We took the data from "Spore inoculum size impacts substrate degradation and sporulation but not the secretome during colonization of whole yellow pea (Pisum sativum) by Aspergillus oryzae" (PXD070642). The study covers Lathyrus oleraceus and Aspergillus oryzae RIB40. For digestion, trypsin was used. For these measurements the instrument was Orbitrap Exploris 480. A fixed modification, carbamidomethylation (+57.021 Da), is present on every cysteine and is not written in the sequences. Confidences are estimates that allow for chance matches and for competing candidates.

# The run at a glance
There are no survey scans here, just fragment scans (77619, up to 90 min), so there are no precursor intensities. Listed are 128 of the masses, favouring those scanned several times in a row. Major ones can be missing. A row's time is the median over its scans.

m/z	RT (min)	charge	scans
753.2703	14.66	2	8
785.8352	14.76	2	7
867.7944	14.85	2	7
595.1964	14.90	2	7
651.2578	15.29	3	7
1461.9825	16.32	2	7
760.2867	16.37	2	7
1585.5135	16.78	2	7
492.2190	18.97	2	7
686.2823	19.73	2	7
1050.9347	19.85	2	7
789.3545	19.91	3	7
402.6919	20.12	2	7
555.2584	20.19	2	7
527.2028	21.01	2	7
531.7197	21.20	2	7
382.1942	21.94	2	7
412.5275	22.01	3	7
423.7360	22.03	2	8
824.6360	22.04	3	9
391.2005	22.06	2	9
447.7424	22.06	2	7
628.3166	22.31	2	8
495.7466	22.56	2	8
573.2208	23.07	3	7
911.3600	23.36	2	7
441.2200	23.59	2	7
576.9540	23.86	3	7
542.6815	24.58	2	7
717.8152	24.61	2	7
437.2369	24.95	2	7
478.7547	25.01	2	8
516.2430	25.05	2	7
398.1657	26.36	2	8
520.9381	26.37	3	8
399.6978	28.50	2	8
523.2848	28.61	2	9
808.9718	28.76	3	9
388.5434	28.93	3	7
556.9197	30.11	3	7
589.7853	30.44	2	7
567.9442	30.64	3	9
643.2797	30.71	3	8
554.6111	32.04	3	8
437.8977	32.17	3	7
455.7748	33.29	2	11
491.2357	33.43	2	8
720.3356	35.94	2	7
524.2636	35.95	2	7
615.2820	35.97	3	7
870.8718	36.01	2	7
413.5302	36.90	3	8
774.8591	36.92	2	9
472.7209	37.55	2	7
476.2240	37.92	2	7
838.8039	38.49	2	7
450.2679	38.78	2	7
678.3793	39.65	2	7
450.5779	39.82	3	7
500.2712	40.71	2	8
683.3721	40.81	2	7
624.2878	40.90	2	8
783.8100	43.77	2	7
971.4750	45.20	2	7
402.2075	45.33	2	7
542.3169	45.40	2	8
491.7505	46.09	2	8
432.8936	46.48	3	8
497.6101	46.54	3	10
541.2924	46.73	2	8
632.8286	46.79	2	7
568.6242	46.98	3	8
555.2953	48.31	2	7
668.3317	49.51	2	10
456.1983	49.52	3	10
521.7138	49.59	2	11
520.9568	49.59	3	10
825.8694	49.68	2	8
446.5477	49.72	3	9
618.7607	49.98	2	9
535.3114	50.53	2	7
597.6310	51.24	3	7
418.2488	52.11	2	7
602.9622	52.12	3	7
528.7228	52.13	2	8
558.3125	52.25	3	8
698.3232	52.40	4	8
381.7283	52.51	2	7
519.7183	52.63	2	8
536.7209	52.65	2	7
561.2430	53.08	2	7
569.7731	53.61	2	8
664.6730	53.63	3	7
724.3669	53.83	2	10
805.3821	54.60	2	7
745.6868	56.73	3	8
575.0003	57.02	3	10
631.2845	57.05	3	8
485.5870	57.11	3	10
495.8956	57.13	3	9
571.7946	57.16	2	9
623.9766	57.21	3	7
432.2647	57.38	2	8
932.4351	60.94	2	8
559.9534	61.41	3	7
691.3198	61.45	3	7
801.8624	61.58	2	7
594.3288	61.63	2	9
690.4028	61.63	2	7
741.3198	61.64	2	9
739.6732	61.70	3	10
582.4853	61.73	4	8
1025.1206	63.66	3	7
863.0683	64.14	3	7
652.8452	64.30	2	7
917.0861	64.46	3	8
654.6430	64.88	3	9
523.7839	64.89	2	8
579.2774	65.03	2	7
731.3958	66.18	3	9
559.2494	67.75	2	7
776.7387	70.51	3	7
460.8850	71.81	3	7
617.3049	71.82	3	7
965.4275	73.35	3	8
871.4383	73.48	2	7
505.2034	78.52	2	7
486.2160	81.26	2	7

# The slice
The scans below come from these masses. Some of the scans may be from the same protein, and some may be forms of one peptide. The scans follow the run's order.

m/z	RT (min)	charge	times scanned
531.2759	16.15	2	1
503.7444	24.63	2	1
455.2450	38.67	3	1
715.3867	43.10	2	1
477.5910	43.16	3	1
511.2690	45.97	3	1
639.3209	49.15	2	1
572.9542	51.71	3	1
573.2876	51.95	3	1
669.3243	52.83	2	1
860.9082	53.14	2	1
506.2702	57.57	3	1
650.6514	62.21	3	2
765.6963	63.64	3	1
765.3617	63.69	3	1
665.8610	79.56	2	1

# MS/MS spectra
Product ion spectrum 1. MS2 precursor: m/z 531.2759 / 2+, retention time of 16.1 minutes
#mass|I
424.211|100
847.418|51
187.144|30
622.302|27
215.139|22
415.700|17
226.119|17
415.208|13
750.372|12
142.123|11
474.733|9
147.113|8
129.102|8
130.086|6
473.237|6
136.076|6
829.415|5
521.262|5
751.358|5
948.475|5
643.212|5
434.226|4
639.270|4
Rank 1: ITPQTSATDK [firm]
Peaks accounted for: y1-H2O (129.10), y1-NH3 (130.09), y1 (147.11), a2 (187.14), b2 (215.14), int PQ (226.12), y8-H2O(2+) (415.21), y8-NH3(2+) (415.70), y8(2+) (424.21), y4 (434.23), y9(2+) (474.73), y5 (521.26), y6 (622.30), y7 (750.37), y8-H2O (829.42), y8 (847.42), y9 (948.48)

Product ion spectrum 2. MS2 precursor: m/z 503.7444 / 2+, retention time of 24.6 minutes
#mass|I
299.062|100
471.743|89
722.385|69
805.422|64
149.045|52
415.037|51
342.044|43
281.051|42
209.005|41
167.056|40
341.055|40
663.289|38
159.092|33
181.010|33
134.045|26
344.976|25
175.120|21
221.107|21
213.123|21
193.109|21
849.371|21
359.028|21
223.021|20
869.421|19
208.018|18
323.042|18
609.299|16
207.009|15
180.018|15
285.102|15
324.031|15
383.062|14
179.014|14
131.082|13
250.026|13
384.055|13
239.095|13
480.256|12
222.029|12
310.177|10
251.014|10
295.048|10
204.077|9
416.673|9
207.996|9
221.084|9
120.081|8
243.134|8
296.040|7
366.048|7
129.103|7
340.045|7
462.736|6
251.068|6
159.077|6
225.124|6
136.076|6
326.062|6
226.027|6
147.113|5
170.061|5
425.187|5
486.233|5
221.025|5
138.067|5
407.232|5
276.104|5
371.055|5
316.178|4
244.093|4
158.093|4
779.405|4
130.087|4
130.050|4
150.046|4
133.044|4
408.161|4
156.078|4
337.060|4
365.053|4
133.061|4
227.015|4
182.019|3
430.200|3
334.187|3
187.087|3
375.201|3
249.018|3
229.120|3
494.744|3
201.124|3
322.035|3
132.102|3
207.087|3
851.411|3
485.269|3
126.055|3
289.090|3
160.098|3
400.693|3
Rank 1: HM[Oxidation]LESFAR [good]
Peaks accounted for: immonium F (120.08), y1-NH3 (158.09), y1 (175.12), b2 (285.10), b3-CH4SO (334.19), precursor-CH4SO(2+) (471.74), y4 (480.26), precursor-H2O(2+) (494.74), y5 (609.30), y6 (722.39), y7-CH4SO (805.42), y7-H2O (851.41), y7 (869.42)

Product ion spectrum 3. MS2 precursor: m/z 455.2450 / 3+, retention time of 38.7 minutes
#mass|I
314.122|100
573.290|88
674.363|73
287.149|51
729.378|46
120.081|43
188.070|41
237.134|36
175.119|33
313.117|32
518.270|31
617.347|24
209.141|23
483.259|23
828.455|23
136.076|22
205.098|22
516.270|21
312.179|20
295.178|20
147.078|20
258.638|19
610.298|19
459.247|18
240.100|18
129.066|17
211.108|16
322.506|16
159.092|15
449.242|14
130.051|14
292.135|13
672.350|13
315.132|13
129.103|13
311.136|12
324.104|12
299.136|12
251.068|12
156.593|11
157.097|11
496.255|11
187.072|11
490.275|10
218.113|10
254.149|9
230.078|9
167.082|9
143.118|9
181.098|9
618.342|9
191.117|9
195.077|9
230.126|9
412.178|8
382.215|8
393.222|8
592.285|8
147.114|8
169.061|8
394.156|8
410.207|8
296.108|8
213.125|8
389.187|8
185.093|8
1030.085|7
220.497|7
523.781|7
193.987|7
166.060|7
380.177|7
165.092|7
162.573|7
Rank 1: EGIVHVGVGGFHR [firm]
Peaks accounted for: immonium F (120.08), int VG-CO (129.10), y2(2+) (156.59), int VG (157.10), b2-H2O (169.06), y1 (175.12), b2 (187.07), int GF (205.10), int VH-CO (209.14), y3(2+) (230.13), int VH (237.13), y4(2+) (258.64), y5(2+) (287.15), y2 (312.18), y11(3+) (393.22), precursor-H2O(3+) (449.24), y3 (459.25), y9(2+) (483.26), y4 (516.27), b5-H2O (518.27), y5 (573.29), b6-H2O (617.35), b7-H2O (674.36), y7 (729.38), y8 (828.46)

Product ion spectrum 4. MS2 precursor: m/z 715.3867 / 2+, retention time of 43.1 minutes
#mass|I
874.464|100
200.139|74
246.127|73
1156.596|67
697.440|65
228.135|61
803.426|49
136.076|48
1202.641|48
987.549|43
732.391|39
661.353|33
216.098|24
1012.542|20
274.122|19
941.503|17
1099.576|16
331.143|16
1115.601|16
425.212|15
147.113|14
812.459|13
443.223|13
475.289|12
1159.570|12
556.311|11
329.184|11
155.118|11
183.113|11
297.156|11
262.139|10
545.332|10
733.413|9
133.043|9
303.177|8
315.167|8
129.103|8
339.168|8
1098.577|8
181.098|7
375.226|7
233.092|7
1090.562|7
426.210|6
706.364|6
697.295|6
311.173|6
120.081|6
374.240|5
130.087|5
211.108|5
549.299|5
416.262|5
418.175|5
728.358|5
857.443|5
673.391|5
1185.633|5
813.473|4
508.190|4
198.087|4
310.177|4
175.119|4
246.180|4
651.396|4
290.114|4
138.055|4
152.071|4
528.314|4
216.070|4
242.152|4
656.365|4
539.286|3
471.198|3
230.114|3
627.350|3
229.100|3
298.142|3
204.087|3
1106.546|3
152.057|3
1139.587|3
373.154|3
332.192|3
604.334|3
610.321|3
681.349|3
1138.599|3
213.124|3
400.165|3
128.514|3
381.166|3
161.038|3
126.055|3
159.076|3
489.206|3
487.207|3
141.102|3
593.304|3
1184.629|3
Rank 1: NLSQIAAAGETQVK [firm]
Peaks accounted for: y1-H2O (129.10), y1-NH3 (130.09), y1 (147.11), int SQ-H2O (198.09), a2 (200.14), b2-NH3 (211.11), int SQ (216.10), b2 (228.14), int TQ (230.11), int QI (242.15), y2 (246.18), b3-H2O (297.16), b3-NH3 (298.14), int LSQ-H2O (311.17), b3 (315.17), int LSQ (329.18), y3 (374.24), b4-H2O (425.21), b4 (443.22), y4 (475.29), a5 (528.31), b5-NH3 (539.29), y11-H2O(2+) (549.30), b5 (556.31), y12-NH3(2+) (593.30), y5 (604.33), b6-NH3 (610.32), b6 (627.35), y6 (661.35), b7-NH3 (681.35), y7 (732.39), y8 (803.43), y9-NH3 (857.44), y9 (874.46), y10 (987.55), y11-NH3 (1098.58), y11 (1115.60), y12-H2O (1184.63), y12 (1202.64)
Probable co-eluting peptide: CLGSAEDPALIQR (2+, m/z 715.36): y1 (175.12), b2 (274.12), y2 (303.18), b3 (331.14), y3 (416.26), b4 (418.18), y6 (697.44), y7 (812.46), y8 (941.50), y9 (1012.54), y10 (1099.58), y11 (1156.60)

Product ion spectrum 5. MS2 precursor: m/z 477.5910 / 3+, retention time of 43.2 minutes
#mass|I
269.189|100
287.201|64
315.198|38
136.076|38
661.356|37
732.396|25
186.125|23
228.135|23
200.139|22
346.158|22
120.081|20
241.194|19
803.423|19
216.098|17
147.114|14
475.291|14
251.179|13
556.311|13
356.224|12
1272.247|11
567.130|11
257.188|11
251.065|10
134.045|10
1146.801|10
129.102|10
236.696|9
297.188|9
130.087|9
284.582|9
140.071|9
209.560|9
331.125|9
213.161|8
Rank 1: NLSQIAAAGETQVK isolated at M+1 [firm]
Peaks accounted for: y1-H2O (129.10), y1-NH3 (130.09), y1 (147.11), a2 (200.14), b2 (228.14), y4 (475.29), b5 (556.31), y6 (661.36), y7 (732.40), y8 (803.42)

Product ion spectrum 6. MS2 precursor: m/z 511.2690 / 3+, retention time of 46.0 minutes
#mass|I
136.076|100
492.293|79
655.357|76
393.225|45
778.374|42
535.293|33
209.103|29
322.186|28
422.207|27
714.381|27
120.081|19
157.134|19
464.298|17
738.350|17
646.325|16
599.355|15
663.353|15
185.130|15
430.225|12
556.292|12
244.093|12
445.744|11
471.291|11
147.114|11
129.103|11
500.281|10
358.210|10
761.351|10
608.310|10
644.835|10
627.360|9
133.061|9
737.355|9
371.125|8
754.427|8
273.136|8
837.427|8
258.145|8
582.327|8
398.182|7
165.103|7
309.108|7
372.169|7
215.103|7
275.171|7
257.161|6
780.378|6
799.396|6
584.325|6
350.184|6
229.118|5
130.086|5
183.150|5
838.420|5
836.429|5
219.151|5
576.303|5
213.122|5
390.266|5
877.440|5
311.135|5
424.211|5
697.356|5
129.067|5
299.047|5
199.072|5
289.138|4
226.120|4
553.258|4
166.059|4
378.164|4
Rank 1: AHLAVYVDQLM[Oxidation]QK [firm]
Peaks accounted for: y1-H2O (129.10), y1-NH3 (130.09), immonium Y (136.08), y1 (147.11), int LA-CO (157.13), int LA (185.13), b2 (209.10), int VD (215.10), int DQ (244.09), y2-H2O (257.16), y2-NH3 (258.15), y2 (275.17), b3 (322.19), y3-CH4SO (358.21), int YVD (378.16), b4 (393.23), y3 (422.21), y7-H2O(2+) (430.23), a5 (464.30), y4-CH4SO (471.29), b5 (492.29), y4 (535.29), y5-CH4SO (599.36), a6 (627.36), y5-NH3 (646.33), b6 (655.36), y5 (663.35), y6-CH4SO (714.38), b7 (754.43), y6-NH3 (761.35), y6 (778.37), y7 (877.44)

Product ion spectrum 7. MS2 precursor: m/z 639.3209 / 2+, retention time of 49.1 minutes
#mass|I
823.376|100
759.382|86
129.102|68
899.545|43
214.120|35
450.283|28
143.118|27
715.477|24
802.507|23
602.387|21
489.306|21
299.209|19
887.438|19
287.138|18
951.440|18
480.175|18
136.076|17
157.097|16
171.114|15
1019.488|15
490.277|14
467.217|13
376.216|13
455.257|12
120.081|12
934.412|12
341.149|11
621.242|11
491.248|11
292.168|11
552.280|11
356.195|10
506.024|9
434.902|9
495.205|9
Rank 1: GVGLQPFDAAM[Oxidation]R [fair]
Peaks accounted for: immonium F (120.08), a2 (129.10), b2 (157.10), b3 (214.12), b5 (455.26), y8-H2O(2+) (467.22), y7-CH4SO (759.38), y7 (823.38), y8-CH4SO (887.44), y8-NH3 (934.41), y8 (951.44)

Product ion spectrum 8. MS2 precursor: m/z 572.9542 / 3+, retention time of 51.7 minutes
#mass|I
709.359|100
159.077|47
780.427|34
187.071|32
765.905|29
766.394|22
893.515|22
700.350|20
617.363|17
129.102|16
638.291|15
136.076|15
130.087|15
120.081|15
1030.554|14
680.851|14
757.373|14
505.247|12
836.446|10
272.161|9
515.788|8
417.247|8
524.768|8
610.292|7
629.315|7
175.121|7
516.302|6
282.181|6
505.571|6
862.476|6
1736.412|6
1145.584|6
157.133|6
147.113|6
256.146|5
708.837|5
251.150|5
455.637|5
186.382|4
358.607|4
Rank 1: DALGSQDHLYTVIER [firm]
Peaks accounted for: immonium Y (136.08), a2 (159.08), y1 (175.12), b2 (187.07), int HL (251.15), a3 (272.16), y3 (417.25), y8(2+) (515.79), y5 (617.36), y11(2+) (680.85), y12-H2O(2+) (700.35), y12(2+) (709.36), y13-NH3(2+) (757.37), y13(2+) (765.91), y6 (780.43), y7 (893.52), y8 (1030.55), y9 (1145.58)

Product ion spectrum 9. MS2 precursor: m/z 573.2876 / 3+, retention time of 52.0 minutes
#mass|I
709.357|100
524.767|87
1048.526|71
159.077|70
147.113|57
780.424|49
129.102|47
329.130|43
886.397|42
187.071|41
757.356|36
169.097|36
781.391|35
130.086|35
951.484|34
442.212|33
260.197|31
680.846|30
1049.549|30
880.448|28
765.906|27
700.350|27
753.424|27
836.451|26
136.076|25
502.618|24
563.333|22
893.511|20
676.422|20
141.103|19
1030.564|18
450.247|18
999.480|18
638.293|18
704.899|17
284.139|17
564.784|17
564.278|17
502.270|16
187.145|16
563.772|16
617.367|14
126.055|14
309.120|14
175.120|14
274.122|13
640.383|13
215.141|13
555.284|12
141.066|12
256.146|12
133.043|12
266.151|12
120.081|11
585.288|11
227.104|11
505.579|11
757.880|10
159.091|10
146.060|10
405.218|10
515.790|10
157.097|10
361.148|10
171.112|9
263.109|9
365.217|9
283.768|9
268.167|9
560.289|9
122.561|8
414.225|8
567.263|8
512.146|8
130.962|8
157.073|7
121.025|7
Rank 1: DALGSQDHLYTVIER isolated at M+1 [firm]
Peaks accounted for: immonium Y (136.08), a2 (159.08), y1 (175.12), b2 (187.07), y8(2+) (515.79), y9-NH3(2+) (564.78), y5 (617.37), y11(2+) (680.85), y12-H2O(2+) (700.35), y12(2+) (709.36), y13(2+) (765.91), y6 (780.42), y7 (893.51), y8 (1030.56)

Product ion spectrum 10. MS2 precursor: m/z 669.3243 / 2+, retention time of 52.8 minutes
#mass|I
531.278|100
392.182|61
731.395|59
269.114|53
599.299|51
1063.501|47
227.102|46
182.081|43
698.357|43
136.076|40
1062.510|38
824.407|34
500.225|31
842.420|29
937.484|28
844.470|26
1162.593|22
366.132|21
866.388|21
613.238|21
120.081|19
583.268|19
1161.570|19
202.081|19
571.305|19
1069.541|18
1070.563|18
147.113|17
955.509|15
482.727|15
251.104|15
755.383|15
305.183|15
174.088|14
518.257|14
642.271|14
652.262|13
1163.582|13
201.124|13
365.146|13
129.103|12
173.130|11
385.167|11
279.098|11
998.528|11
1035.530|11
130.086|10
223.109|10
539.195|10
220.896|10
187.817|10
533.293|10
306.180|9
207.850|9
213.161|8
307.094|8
Rank 1: GSFAHVVGSINSY [firm]
Peaks accounted for: immonium F (120.08), immonium Y (136.08), y1 (182.08), y2-H2O (251.10), y2 (269.11), y3-H2O (365.15), y3-NH3 (366.13), b5 (500.23), y5 (583.27), b6 (599.30), b7 (698.36), b8 (755.38), b9-H2O (824.41), b9 (842.42), b10-H2O (937.48), b10 (955.51), b11 (1069.54)

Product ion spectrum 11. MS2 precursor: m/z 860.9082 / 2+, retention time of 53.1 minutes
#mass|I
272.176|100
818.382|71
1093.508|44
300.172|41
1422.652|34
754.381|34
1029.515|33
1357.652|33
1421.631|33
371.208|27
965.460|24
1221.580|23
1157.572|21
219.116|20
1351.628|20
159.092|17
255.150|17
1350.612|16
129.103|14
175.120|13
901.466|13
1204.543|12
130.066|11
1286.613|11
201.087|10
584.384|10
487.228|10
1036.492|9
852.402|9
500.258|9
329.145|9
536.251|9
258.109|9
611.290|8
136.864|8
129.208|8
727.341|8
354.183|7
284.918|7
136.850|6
Rank 1: WIAEQGAFPNAM[Oxidation]VDR [firm]
Peaks accounted for: immonium W (159.09), y1 (175.12), int AE (201.09), int AF (219.12), int EQ (258.11), a2 (272.18), b2 (300.17), int AEQ (329.15), b3 (371.21), y4 (536.25), y11(2+) (611.29), y7-CH4SO (754.38), y7 (818.38), precursor-NH3(2+) (852.40), y8 (965.46), y10-CH4SO (1029.52), y9 (1036.49), y10 (1093.51), y11-CH4SO (1157.57), y11-NH3 (1204.54), y11 (1221.58), y12-CH4SO (1286.61), y12 (1350.61), y13-CH4SO (1357.65)

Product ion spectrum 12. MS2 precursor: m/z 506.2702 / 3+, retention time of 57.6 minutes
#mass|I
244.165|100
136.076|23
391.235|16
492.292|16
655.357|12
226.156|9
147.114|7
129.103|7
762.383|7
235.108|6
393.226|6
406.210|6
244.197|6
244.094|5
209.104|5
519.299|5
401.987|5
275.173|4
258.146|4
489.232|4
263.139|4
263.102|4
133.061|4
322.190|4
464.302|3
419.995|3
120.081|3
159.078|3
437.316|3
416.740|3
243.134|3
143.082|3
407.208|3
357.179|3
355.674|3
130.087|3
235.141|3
Rank 1: AHLAVYVDQLMQK isolated at M+1 [firm]
Peaks accounted for: y1-H2O (129.10), y1-NH3 (130.09), immonium Y (136.08), y1 (147.11), b2 (209.10), y2-NH3 (258.15), y2 (275.17), b3 (322.19), int DQL (357.18), b4 (393.23), y3 (406.21), a5 (464.30), b5 (492.29), y4 (519.30), b6 (655.36), y6 (762.38)

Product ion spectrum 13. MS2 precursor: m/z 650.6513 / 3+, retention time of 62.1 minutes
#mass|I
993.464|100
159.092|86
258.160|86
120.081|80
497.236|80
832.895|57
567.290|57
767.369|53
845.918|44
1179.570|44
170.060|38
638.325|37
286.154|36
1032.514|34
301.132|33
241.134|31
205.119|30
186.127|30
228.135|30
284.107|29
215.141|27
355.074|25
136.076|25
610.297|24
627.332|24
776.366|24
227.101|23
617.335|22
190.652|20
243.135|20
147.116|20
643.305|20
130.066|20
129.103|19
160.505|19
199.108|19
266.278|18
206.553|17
Rank 1: WVIEDQFSDGRPPFEK [good]
Peaks accounted for: immonium F (120.08), y1-H2O (129.10), y2-NH3(2+) (130.07), y1 (147.12), immonium W (159.09), a2 (258.16), b2 (286.15), y5 (617.34), b5 (643.31), y13(2+) (776.37), y14(2+) (832.90), y9 (1032.51), y10 (1179.57)

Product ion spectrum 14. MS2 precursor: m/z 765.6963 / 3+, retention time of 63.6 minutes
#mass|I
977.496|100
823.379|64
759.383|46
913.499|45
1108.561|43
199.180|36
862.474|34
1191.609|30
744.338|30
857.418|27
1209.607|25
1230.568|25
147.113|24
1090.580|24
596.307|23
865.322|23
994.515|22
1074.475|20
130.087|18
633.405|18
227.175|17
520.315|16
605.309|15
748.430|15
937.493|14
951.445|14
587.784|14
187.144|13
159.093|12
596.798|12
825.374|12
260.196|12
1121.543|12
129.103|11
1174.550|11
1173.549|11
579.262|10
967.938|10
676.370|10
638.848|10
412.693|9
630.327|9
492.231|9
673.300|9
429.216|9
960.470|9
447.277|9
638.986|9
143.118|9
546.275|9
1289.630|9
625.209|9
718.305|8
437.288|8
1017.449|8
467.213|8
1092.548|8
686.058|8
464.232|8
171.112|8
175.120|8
Rank 1: HGVTDYAICGVGLQPFDAAM[Oxidation]R isolated at M+1 [firm]
Peaks accounted for: y1 (175.12), b8(2+) (429.22), y4 (464.23), y8-H2O(2+) (467.21), b5-H2O (492.23), y5 (579.26), y12-H2O(2+) (630.33), b6 (673.30), b7 (744.34), y7-CH4SO (759.38), y7 (823.38), b8 (857.42), y8 (951.45), b9 (1017.45), b10 (1074.48), y10 (1121.54), b11 (1173.55), b11+i (1174.55), b12 (1230.57)

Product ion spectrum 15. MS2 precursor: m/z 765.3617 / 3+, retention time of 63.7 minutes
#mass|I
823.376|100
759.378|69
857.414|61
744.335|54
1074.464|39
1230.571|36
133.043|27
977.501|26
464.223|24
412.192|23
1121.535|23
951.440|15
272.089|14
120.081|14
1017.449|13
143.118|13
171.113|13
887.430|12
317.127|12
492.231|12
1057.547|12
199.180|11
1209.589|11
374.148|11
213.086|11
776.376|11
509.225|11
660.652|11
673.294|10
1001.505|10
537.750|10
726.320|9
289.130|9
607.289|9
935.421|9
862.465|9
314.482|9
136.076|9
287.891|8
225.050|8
Rank 1: HGVTDYAICGVGLQPFDAAM[Oxidation]R [firm]
Peaks accounted for: immonium F (120.08), immonium C(cam) (133.04), immonium Y (136.08), int GL-CO (143.12), int GL (171.11), int CGV (317.13), int CGVG (374.15), y7(2+) (412.19), y4 (464.22), b9(2+) (509.23), b6 (673.29), y6 (726.32), b7 (744.34), y7-CH4SO (759.38), b15-NH3(2+) (776.38), y7 (823.38), b8 (857.41), y8 (951.44), b9 (1017.45), y10-CH4SO (1057.55), b10 (1074.46), y10 (1121.54), b12 (1230.57)

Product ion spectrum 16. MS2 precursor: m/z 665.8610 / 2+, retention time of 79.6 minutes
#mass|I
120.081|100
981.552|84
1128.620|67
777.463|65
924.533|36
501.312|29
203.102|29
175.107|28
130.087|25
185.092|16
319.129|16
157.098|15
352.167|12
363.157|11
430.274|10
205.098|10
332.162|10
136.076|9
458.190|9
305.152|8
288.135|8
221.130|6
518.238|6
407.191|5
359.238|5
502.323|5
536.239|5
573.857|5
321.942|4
Rank 1: TTFGFLYAALAR [firm]
Peaks accounted for: immonium F (120.08), immonium Y (136.08), a2 (175.11), b2-H2O (185.09), b2 (203.10), int FG (205.10), b3-H2O (332.16), int FGF (352.17), y3 (359.24), b4 (407.19), y4 (430.27), y5 (501.31), y7 (777.46), y8 (924.53), y9 (981.55), y10 (1128.62)

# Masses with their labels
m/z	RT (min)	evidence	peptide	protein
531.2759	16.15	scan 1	ITPQTSATDK	AO090011000230
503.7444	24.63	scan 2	HM[Oxidation]LESFAR	AO090011000230
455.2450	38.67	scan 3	EGIVHVGVGGFHR	AO090011000230
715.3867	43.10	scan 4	NLSQIAAAGETQVK	AO090011000230
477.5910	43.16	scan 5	NLSQIAAAGETQVK isolated at M+1	AO090011000230
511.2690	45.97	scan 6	AHLAVYVDQLM[Oxidation]QK	AO090011000230
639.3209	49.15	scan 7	GVGLQPFDAAM[Oxidation]R (uncertain)	AO090011000230, if the peptide is right
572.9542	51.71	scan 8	DALGSQDHLYTVIER	AO090011000230
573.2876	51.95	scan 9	DALGSQDHLYTVIER isolated at M+1	AO090011000230
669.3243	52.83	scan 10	GSFAHVVGSINSY	AO090011000230
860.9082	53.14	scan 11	WIAEQGAFPNAM[Oxidation]VDR	AO090011000230
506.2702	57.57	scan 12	AHLAVYVDQLMQK isolated at M+1	AO090011000230
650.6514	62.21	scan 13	WVIEDQFSDGRPPFEK	AO090011000230
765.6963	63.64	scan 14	HGVTDYAICGVGLQPFDAAM[Oxidation]R isolated at M+1	AO090011000230
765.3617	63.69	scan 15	HGVTDYAICGVGLQPFDAAM[Oxidation]R	AO090011000230
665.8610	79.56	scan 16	TTFGFLYAALAR	AO090011000230

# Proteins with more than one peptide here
- Scans 1, 2, 3, 4, 5, 6, 8, 9, 10, 11, 12, 13, 14, 15 and 16: 11 peptides of Mannitol 2-dehydrogenase (AO090011000230, Q2U100). These scans cover residues 10-23, 35-96, 100-112, 173-184, 210-217, 226-250 and 273-288 of its 502 residues. Scan 7 may belong here too.